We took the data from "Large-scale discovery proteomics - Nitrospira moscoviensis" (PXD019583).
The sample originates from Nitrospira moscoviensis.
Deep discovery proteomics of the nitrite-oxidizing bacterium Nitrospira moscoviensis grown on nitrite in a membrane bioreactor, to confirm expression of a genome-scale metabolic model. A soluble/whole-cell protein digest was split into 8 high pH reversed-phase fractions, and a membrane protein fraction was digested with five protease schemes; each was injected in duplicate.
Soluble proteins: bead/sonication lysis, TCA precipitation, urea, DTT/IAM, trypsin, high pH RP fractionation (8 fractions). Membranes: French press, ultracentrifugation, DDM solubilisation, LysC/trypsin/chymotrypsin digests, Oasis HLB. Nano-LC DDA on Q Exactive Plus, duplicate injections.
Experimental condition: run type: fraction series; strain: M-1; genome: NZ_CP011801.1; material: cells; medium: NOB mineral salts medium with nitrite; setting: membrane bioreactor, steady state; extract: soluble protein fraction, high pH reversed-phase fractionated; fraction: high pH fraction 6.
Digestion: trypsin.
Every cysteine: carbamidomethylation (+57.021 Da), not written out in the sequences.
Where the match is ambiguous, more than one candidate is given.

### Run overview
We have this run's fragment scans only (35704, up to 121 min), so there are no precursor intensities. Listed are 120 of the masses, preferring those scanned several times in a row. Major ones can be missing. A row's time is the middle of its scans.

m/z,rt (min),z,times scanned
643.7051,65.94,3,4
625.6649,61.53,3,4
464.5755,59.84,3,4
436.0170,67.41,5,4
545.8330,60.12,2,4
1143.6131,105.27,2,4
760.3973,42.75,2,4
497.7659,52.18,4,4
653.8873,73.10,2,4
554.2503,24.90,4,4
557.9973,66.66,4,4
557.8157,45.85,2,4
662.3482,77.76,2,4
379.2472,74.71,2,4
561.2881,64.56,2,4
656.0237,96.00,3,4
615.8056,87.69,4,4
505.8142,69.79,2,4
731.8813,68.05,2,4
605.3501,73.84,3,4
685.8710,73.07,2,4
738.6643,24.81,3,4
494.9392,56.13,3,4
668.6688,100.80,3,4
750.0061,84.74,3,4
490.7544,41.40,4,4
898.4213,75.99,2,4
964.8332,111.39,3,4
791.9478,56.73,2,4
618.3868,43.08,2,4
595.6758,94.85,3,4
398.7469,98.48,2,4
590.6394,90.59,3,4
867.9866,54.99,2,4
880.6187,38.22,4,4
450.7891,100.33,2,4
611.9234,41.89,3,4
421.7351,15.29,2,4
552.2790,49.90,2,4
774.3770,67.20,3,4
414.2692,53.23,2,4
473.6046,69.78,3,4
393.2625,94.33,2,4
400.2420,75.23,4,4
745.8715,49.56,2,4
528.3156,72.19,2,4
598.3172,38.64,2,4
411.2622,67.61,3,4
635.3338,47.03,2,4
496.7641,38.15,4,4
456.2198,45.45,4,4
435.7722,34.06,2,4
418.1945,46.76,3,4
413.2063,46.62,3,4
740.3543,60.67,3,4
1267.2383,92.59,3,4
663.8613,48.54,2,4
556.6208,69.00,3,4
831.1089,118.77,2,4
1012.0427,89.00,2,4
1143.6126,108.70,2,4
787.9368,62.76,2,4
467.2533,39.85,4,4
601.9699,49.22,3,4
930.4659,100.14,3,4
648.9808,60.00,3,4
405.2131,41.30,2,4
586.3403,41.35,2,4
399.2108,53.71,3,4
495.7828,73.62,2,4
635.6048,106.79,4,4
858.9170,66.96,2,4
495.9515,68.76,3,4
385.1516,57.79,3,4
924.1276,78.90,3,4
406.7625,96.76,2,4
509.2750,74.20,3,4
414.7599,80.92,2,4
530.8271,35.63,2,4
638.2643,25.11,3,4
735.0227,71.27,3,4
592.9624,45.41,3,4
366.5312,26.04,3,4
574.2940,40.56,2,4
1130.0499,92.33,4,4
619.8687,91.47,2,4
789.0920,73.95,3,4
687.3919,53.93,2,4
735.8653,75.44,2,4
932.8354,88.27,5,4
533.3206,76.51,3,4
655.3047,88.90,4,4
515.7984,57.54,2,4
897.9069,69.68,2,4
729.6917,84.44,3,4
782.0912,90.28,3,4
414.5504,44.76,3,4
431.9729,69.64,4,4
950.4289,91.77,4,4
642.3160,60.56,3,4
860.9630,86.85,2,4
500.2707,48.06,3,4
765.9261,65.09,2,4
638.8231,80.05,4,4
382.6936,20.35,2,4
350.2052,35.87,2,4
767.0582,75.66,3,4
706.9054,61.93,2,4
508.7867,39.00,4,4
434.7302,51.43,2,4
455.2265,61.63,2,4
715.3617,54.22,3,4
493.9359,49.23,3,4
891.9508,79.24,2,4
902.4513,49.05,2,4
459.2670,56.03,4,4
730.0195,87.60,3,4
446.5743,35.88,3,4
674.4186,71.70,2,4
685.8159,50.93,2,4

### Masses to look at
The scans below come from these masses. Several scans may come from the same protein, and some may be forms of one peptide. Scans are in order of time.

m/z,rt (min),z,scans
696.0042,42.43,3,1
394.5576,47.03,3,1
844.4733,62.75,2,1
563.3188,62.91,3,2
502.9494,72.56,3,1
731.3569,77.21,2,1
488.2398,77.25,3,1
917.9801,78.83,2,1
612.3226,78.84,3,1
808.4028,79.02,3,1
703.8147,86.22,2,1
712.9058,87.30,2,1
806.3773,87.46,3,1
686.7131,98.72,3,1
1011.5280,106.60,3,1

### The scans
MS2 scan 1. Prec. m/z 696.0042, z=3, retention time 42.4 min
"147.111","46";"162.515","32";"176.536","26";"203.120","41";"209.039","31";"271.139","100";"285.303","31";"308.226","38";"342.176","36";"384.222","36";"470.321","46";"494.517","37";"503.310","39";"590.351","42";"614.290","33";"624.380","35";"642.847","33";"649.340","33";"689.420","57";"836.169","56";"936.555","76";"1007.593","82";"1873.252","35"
Matched peaks: none made
Ranking: no confident match

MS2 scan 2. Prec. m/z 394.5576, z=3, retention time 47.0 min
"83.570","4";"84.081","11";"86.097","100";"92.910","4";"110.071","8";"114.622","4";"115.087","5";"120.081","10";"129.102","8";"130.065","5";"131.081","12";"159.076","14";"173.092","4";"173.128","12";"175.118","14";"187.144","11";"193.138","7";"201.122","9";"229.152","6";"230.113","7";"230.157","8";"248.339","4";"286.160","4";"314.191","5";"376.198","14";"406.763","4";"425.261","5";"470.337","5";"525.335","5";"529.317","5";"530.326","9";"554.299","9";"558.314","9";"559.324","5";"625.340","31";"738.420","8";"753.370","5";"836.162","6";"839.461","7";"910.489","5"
Matched peaks:
imm(L/I)	86.097
imm(H)	110.071
internal SA-CO	131.081
internal SA	159.076
internal AT	173.092
a2	173.128
y1	175.118
b2	201.122
internal SAA	230.113
y3	425.261
y4	554.299
y5	625.340
y6	738.420
y7	839.461
Ranking:
1) LSAATIAEHLR | high
Source protein: Uncharacterized protein (NITMOv2_0261, A0A0K2G6Z1)

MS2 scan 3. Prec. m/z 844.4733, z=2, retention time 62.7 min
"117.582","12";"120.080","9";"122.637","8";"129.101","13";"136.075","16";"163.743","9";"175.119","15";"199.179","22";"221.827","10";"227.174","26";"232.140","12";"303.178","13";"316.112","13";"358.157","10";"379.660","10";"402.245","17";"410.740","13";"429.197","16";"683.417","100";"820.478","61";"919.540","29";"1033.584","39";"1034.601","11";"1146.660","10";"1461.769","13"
Matched peaks:
y1	175.119
a2	199.179
b2	227.174
y2	232.140
y3	303.178
internal ADE	316.112
internal DEL	358.157
y4	402.245
y8^2	410.740
internal LADE	429.197
y7	683.417
y8	820.478
y9	919.540
y10	1033.584
y11	1146.660
y14	1461.769
Ranking:
1) LLADELNVHPAIVAGR | high
Source protein: Putative transcription regulator with HTH domain (NITMOv2_4357, A0A0K2GIE3)

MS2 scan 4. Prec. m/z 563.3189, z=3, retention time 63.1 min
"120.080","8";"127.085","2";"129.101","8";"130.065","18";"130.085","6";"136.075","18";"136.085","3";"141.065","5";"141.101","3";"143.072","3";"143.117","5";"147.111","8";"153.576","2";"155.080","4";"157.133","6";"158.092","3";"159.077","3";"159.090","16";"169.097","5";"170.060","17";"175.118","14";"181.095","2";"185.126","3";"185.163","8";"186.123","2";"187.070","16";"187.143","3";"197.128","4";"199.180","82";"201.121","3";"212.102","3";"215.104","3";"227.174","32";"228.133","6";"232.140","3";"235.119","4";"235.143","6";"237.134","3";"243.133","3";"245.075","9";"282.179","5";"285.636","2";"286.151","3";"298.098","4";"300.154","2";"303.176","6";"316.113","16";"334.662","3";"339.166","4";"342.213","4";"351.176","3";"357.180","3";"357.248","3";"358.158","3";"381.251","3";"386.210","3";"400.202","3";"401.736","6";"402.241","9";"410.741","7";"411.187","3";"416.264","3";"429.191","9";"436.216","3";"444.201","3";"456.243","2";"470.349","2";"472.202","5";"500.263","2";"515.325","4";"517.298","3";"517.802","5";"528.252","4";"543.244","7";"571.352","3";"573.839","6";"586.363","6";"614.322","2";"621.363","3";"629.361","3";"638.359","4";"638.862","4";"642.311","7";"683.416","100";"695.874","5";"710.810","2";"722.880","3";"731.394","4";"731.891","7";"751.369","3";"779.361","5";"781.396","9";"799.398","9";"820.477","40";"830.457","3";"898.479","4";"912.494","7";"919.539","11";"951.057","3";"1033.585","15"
The same neutral mass as scan 3, in a different charge state and at about the same time. Shared peaks include scan 3's y2, y3, y4, y7, y8, y8^2, y9 and y10.
Matched peaks:
internal PA-CO	141.101
internal LA-CO	157.133
y1-NH3	158.092
internal AD-CO	159.077
internal PA	169.097
y1	175.118
internal LA	185.126
internal AD	187.070
a2	199.180
b2	227.174
internal LN	228.133
y2	232.140
internal HP	235.119
internal VH	237.134
internal EL	243.133
internal DE	245.075
internal PAI	282.179
y3-NH3	286.151
internal LAD	300.154
y3	303.176
internal ADE	316.113
y7^2	342.213
internal NVH	351.176
internal DEL	358.158
internal PAIV	381.251
y4	402.241
y8^2	410.741
internal ELNV	456.243
internal DELN	472.202
y5	515.325
y10^2	517.298
y11^2	573.839
y6	586.363
y12-H2O^2	629.361
y12^2	638.359
y12^2 M+1	638.862
y7	683.416
y13^2	695.874
y14-NH3^2	722.880
y14^2	731.394
y8	820.477
y9	919.539
y10	1033.585
Ranking:
1) LLADELNVHPAIVAGR | high
Source protein: Putative transcription regulator with HTH domain (NITMOv2_4357, A0A0K2GIE3)

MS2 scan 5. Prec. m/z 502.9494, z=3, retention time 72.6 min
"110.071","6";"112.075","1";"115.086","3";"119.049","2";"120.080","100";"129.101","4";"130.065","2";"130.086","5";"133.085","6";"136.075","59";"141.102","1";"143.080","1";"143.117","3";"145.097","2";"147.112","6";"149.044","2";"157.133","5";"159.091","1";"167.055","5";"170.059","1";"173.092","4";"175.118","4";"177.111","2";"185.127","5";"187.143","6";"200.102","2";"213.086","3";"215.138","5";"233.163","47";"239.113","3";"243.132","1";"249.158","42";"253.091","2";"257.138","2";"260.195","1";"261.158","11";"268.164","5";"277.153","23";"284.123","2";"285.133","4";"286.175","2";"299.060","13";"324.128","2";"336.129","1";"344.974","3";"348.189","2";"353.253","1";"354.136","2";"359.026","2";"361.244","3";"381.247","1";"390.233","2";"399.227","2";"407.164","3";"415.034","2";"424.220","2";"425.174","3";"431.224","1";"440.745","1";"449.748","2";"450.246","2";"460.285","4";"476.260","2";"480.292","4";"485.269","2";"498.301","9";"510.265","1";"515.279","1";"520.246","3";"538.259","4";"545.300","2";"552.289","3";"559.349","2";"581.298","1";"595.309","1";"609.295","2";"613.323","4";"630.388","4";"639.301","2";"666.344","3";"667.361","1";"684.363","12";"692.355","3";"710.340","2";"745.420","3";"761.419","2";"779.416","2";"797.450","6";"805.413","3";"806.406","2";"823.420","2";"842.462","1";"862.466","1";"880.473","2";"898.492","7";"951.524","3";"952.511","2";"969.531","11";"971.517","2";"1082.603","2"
Matched peaks:
imm(H)	110.071
imm(F)	120.080
y1-H2O	129.101
y1-NH3	130.086
imm(Y)	136.075
internal AT-CO	145.097
y1	147.112
internal LA-CO	157.133
internal AT	173.092
internal LA	185.127
internal TL-CO	187.143
internal TL	215.138
a2	233.163
internal HT	239.113
internal LY-CO	249.158
internal DH	253.091
y2	260.195
b2	261.158
internal LAT-H2O	268.164
internal LY	277.153
internal LAT	286.175
internal ADH	324.128
internal DHT-H2O	336.129
internal YLA	348.189
internal DHT	354.136
y3	361.244
y7^2	399.227
b3	424.220
internal ADHT	425.174
y8-H2O^2	440.745
y8^2	449.748
y8^2 M+1	450.246
y9-H2O^2	476.260
y4-H2O	480.292
y9^2	485.269
y4	498.301
y5	613.323
y6	684.363
y7	797.450
y8	898.492
y9-H2O	951.524
y9-NH3	952.511
y9	969.531
Ranking:
1) FLYLATLADHTIK with an M+1 precursor | fairly high
Source protein: Gamma-glutamylcyclotransferase (NITMOv2_1740, A0A0K2GB37)
Probable co-eluting peptide: HFPIGLPDAVTAIR/3 at m/z 502.95, with y1 175.118, b2 285.133, y4 460.285, b5 552.289, y5 559.349, y6 630.388, y7 745.420

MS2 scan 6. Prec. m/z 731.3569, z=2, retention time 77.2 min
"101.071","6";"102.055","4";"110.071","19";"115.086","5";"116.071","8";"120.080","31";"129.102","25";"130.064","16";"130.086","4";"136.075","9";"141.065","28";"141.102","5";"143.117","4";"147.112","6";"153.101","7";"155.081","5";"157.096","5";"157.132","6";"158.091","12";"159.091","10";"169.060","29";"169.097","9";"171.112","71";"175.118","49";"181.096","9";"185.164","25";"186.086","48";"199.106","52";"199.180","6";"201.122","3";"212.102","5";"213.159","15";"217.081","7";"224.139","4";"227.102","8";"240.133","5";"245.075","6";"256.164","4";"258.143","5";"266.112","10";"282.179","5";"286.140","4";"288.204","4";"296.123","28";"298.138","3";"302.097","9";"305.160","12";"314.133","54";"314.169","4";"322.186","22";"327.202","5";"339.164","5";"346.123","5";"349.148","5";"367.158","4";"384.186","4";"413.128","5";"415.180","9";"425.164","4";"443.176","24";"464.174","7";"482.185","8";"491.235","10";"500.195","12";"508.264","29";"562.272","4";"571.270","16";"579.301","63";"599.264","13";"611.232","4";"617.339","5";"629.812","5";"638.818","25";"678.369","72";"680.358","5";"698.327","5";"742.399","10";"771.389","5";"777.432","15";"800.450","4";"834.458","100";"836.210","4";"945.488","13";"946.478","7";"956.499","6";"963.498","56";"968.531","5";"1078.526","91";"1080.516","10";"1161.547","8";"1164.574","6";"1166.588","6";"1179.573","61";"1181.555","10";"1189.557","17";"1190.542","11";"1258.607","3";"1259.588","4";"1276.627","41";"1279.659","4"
Matched peaks:
imm(E)	102.055
imm(F)	120.080
internal GV-CO	129.102
internal VA-CO	143.117
internal GV	157.096
a2	158.091
imm(W)	159.091
b2-NH3	169.060
internal VA	171.112
y1	175.118
internal PT-H2O	181.096
b2	186.086
internal PT	199.106
internal NP	212.102
internal TD	217.081
internal DE	245.075
internal GVV	256.164
b3-NH3	266.112
internal EGV	286.140
internal PTD-H2O	296.123
internal DEG	302.097
y2-NH3	305.160
internal PTD	314.133
y2	322.186
internal GVVA	327.202
internal TDE	346.123
b4-NH3	367.158
b4	384.186
internal PTDE	443.176
b5-NH3	482.185
y3-NH3	491.235
internal PTDEG	500.195
y3	508.264
y4-NH3	562.272
y4	579.301
internal PTDEGV	599.264
b6-NH3	611.232
y11-H2O^2	629.812
y11^2	638.818
y5	678.369
y6	777.432
y7	834.458
y8-H2O	945.488
y8-NH3	946.478
y8	963.498
y9	1078.526
y10	1179.573
y11-H2O	1258.607
y11-NH3	1259.588
y11	1276.627
Ranking:
1) ANPTDEGVVAWFR | high
Source protein: DUF5069 domain-containing protein (NITMOv2_2389, A0A0K2GD62)

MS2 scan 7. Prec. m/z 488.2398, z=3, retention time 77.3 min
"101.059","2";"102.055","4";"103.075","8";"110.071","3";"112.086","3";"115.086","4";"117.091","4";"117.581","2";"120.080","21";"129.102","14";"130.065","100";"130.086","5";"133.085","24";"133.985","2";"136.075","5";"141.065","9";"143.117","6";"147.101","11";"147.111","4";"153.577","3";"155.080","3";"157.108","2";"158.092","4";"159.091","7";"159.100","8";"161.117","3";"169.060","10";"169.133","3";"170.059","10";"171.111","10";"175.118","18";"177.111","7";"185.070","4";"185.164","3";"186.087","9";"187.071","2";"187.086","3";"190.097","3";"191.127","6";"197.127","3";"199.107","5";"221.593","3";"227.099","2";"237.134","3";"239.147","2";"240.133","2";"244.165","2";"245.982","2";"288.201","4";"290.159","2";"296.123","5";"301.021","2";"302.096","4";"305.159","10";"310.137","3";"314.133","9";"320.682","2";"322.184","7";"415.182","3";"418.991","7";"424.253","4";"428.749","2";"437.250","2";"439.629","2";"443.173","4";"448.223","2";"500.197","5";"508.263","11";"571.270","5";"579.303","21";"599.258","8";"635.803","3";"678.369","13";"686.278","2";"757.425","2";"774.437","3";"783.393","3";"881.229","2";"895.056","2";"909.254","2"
Matched peaks:
imm(E)	102.055
imm(R-NH3)	112.086
imm(F)	120.080
y1-H2O	157.108
a2	158.092
imm(W)	159.091
b2-NH3	169.060
y1	175.118
b2	186.087
internal PTD-H2O	296.123
internal DEG	302.096
y2-NH3	305.159
internal PTD	314.133
y2	322.184
internal PTDE	443.173
internal PTDEG	500.197
y3	508.263
y4	579.303
y5	678.369
Ranking:
1) ANPTDEGVVAWFR with an M+1 precursor | high
Source protein: DUF5069 domain-containing protein (NITMOv2_2389, A0A0K2GD62)

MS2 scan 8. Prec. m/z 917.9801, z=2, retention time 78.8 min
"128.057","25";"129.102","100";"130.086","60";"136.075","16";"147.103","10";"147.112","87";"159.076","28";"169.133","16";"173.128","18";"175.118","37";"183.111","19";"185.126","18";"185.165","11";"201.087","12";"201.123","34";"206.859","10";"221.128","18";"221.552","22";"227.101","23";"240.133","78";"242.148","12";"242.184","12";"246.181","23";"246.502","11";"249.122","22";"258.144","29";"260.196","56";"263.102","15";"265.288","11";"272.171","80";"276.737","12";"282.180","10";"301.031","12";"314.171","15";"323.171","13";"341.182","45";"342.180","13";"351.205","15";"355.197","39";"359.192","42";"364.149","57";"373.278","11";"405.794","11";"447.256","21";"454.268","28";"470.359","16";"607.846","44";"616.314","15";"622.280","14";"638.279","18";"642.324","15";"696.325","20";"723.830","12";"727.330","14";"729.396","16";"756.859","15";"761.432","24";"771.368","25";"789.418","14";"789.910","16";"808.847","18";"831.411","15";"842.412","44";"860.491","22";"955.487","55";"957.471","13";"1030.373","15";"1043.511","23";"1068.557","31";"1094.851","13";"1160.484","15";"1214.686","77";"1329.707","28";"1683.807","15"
Matched peaks:
y1-H2O	129.102
y1-NH3	130.086
y1	147.112
b2	159.076
b3-H2O	240.133
y2-H2O	242.184
b3	258.144
y2	260.196
internal EAL	314.171
b4-H2O	341.182
internal PEK	355.197
b4	359.192
internal TFD	364.149
y3	373.278
internal PEKV	454.268
y11^2	607.846
internal PEKVGM	642.324
b13^2	696.325
y7	761.432
y14^2	789.418
y8	860.491
b9-H2O	957.471
y11	1214.686
y12	1329.707
Ranking:
1) ASVTFDPEKVGMEALIK | high
Source protein: Mercuric transport protein periplasmic component (merP, A0A0K2GAJ4)

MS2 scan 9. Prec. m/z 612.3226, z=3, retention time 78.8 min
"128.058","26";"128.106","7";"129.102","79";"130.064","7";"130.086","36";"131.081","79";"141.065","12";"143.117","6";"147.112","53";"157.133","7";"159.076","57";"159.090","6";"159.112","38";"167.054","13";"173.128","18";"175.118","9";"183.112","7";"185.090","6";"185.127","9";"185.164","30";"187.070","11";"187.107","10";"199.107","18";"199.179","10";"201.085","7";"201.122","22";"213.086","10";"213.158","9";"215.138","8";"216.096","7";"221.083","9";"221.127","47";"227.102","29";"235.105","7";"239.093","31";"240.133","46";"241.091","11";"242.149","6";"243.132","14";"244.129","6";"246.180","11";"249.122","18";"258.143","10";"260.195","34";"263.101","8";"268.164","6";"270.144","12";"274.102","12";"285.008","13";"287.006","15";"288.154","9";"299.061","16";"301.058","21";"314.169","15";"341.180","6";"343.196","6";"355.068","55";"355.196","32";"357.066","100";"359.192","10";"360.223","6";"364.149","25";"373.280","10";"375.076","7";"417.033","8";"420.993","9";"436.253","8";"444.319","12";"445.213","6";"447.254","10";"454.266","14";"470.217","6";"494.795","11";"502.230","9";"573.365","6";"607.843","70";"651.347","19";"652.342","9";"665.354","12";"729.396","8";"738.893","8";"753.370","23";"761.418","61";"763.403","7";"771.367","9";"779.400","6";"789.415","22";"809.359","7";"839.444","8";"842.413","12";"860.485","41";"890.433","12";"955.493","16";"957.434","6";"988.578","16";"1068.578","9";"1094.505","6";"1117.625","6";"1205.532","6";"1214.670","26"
The same neutral mass as scan 8, at another charge and at about the same time. Shared peaks include scan 8's y1, y2, y3, y7, y8, y11, y11^2 and y14^2.
Matched peaks:
y1-H2O	129.102
y1-NH3	130.086
a2	131.081
b2-H2O	141.065
y1	147.112
b2	159.076
b3-H2O	240.133
b3	258.143
y2	260.195
internal SVT-H2O	270.144
internal SVT	288.154
internal EAL	314.169
b4-H2O	341.180
internal PEK	355.196
b4	359.192
internal TFD	364.149
y3	373.280
y4	444.319
internal MEAL	445.213
internal PEKV	454.266
y9^2	494.795
y5	573.365
y11^2	607.843
y12^2	665.354
y13^2	738.893
y7	761.418
y14^2	789.415
y8	860.485
y9	988.578
y10	1117.625
y11	1214.670
Ranking:
1) ASVTFDPEKVGMEALIK | high
Source protein: Mercuric transport protein periplasmic component (merP, A0A0K2GAJ4)

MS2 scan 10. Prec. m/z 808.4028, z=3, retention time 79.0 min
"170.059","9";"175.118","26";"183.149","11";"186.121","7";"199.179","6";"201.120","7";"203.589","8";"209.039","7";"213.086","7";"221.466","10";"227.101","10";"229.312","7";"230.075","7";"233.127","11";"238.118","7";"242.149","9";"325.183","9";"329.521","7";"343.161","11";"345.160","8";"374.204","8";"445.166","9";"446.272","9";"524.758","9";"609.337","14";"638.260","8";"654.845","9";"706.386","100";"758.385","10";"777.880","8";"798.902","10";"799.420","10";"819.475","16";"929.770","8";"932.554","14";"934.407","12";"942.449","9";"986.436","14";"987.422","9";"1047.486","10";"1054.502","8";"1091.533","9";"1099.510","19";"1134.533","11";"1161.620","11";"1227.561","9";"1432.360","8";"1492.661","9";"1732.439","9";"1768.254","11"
Matched peaks:
y1	175.118
internal NDL	343.161
internal IPY	374.204
internal SQND	445.166
y4	446.272
y5	609.337
y6	706.386
y7	819.475
y8	932.554
b7	934.407
b8	1047.486
b9	1134.533
y10	1161.620
Ranking:
1) FRMEQQNLSQNDLIPYLGTR | high
Source protein: Putative transcription regulator with HTH domain (NITMOv2_4357, A0A0K2GIE3)

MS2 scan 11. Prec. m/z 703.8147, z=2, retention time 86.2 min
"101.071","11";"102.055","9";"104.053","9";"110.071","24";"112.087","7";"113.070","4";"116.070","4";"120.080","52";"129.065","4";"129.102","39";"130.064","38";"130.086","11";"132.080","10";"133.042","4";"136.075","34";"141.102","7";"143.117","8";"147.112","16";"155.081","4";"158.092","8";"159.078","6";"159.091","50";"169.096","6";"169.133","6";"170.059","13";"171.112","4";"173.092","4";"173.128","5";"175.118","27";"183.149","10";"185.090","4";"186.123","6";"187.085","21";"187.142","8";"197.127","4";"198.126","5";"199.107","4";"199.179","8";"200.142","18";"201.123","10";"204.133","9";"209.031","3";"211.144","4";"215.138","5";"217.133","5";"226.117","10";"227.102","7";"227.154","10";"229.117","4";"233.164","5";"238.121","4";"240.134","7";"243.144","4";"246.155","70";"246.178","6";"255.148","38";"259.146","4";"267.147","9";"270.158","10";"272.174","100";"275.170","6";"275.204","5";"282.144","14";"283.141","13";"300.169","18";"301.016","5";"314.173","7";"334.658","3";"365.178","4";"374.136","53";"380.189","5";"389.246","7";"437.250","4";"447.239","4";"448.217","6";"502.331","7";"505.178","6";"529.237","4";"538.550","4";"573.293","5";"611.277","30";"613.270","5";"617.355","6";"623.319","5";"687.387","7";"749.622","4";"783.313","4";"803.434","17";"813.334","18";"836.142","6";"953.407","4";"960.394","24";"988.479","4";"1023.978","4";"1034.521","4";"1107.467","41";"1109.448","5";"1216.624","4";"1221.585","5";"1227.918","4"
Matched peaks:
imm(R-NH3)	112.087
imm(F)	120.080
imm(Y)	136.075
y1-NH3	158.092
imm(W)	159.091
y1	175.118
y2	246.155
a2	272.174
b2	300.169
b3	447.239
y4	448.217
y5	611.277
y7	813.334
y8	960.394
y9	1107.467
Ranking:
1) WIFFSDYSDAR | fairly high
Source protein: Mercuric transport protein periplasmic component (merP, A0A0K2GAJ4)

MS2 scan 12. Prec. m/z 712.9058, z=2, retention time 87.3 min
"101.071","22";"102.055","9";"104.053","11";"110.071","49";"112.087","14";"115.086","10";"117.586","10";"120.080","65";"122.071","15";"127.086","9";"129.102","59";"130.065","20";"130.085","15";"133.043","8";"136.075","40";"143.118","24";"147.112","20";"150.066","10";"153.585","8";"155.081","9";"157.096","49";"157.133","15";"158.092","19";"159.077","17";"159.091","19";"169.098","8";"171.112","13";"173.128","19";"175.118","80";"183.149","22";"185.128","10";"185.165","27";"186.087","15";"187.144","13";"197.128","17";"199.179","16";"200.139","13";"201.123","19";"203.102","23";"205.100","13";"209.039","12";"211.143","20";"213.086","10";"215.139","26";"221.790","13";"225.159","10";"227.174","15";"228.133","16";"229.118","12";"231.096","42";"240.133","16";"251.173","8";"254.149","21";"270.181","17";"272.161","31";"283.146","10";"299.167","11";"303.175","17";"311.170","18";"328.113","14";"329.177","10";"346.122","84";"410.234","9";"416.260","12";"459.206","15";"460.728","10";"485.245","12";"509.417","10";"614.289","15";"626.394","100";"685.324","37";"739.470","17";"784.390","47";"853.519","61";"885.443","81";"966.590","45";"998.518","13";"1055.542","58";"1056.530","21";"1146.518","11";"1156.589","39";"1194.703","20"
Matched peaks:
imm(E)	102.055
imm(R-NH3)	112.087
y1-NH3	158.092
y1	175.118
a2	203.102
b2-H2O	213.086
b2	231.096
y3	303.175
b3-H2O	328.113
b3	346.122
y4	416.260
b4	459.206
y6	626.394
y7	739.470
y8	853.519
y11	1194.703
Ranking:
1) TEDLLNIPIIGAR | high
Source protein: RND-type permease AcrB (acrB, A0A0K2GAM3)
Probable co-eluting peptide: VGLTGLTVAEYFR/2 at m/z 713.38, with b2 157.096, b3 270.181, y3 485.245, y4 614.289, y5 685.324, y6 784.390, y7 885.443, y8 998.518, y9 1055.542, y10 1156.589

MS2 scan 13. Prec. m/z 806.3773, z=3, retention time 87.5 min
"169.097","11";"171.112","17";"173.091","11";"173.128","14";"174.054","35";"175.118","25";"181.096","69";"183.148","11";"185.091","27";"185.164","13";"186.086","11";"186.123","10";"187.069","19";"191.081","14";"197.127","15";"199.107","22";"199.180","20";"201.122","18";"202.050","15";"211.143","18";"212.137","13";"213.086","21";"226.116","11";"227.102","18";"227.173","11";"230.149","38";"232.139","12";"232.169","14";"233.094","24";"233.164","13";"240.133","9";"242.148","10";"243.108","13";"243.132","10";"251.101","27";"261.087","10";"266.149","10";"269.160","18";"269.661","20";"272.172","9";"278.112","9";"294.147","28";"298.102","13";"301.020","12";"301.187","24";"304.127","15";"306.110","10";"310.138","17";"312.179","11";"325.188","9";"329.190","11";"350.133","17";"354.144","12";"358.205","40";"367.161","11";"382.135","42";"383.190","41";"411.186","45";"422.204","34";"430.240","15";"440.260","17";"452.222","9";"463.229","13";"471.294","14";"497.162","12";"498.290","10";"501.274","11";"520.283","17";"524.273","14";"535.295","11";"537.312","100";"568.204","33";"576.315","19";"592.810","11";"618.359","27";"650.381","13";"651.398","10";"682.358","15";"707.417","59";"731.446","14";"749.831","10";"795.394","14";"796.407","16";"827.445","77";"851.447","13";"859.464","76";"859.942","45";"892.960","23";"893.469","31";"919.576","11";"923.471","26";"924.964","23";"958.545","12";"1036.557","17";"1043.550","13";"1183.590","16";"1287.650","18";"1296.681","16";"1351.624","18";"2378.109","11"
Matched peaks: none made
Ranking: not identified

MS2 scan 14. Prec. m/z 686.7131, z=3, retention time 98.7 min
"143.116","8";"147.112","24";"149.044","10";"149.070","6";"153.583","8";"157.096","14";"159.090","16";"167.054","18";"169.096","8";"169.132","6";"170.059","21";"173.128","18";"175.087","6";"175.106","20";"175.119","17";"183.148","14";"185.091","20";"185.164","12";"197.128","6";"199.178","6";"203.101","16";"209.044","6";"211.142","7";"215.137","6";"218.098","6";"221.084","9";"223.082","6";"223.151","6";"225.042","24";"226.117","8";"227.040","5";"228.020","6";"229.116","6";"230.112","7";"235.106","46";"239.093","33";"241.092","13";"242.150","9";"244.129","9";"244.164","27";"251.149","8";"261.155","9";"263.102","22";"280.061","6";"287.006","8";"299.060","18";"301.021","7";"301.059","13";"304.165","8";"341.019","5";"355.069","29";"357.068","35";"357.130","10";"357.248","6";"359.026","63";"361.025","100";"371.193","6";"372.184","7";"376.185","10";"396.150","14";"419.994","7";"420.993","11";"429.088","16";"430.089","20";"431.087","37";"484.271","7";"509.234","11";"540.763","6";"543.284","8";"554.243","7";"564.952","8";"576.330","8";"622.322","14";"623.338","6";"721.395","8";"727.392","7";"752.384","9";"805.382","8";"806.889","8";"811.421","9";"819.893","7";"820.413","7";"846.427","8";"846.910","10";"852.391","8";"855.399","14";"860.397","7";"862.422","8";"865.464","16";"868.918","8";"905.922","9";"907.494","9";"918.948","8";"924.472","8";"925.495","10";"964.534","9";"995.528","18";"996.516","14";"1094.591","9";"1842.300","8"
Matched peaks:
y1	147.112
a2	235.106
y2	244.164
b2	263.102
y3	357.248
b3	376.185
y5	623.338
y13^2	721.395
y6	752.384
y7	865.464
b8	924.472
y8	964.534
b9	995.528
b10	1094.591
Ranking:
1) DFLLQHGIAVVIEEHLPK | high
Source protein: Putative transcription regulator with HTH domain (NITMOv2_4357, A0A0K2GIE3)

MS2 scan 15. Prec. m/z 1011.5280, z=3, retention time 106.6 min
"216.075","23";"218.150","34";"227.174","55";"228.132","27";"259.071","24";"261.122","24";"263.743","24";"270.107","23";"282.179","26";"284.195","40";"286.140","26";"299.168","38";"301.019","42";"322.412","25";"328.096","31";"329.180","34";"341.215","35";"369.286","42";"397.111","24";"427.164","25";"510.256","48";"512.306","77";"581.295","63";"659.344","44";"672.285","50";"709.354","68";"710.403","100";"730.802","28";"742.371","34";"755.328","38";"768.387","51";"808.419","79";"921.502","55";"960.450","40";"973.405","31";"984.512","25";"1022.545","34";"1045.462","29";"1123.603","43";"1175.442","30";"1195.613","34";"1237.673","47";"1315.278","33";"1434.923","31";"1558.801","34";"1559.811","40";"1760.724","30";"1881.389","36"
Matched peaks:
y2	218.150
b2	227.174
internal VQ	228.132
b3	284.195
internal GLD	286.140
internal VQA	299.168
y3-H2O	329.180
internal LVQ	341.215
y4	510.256
b5	512.306
y5	581.295
y6	709.354
b7	710.403
y7	808.419
y8	921.502
y9	1022.545
y10	1123.603
b12	1195.613
Ranking:
1) LIGLDPTPGTTEADTAELLTTLVQAYEAK with an M+1 precursor | fairly high
Source protein: Putative transcription regulator with HTH domain (NITMOv2_4357, A0A0K2GIE3)

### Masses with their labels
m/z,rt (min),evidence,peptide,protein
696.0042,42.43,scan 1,not assigned,-
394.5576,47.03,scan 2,LSAATIAEHLR,Uncharacterized protein (A0A0K2G6Z1)
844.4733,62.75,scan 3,LLADELNVHPAIVAGR,Putative transcription regulator with HTH domain (A0A0K2GIE3)
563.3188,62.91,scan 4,LLADELNVHPAIVAGR,Putative transcription regulator with HTH domain (A0A0K2GIE3)
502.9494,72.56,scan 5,FLYLATLADHTIK with an M+1 precursor,Gamma-glutamylcyclotransferase (A0A0K2GB37)
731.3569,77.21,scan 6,ANPTDEGVVAWFR,DUF5069 domain-containing protein (A0A0K2GD62)
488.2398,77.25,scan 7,ANPTDEGVVAWFR with an M+1 precursor,DUF5069 domain-containing protein (A0A0K2GD62)
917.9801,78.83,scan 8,ASVTFDPEKVGMEALIK,merP
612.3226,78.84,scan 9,ASVTFDPEKVGMEALIK,merP
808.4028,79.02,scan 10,FRMEQQNLSQNDLIPYLGTR,Putative transcription regulator with HTH domain (A0A0K2GIE3)
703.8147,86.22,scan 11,WIFFSDYSDAR,merP
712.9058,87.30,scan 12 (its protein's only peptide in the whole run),TEDLLNIPIIGAR,acrB (rests on one peptide)
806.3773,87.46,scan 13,not assigned,-
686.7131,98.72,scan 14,DFLLQHGIAVVIEEHLPK,Putative transcription regulator with HTH domain (A0A0K2GIE3)
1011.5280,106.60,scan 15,LIGLDPTPGTTEADTAELLTTLVQAYEAK with an M+1 precursor,Putative transcription regulator with HTH domain (A0A0K2GIE3)

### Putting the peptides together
- Scans 3, 4, 10, 14 and 15: 4 peptides of Putative transcription regulator with HTH domain (NITMOv2_4357, A0A0K2GIE3). These scans cover residues 34-62, 77-96, 253-270 and 368-383 of its 413 residues.
- Scans 8, 9 and 11: 2 peptides of Mercuric transport protein periplasmic component (merP, A0A0K2GAJ4). These scans cover residues 71-98 of its 117 residues.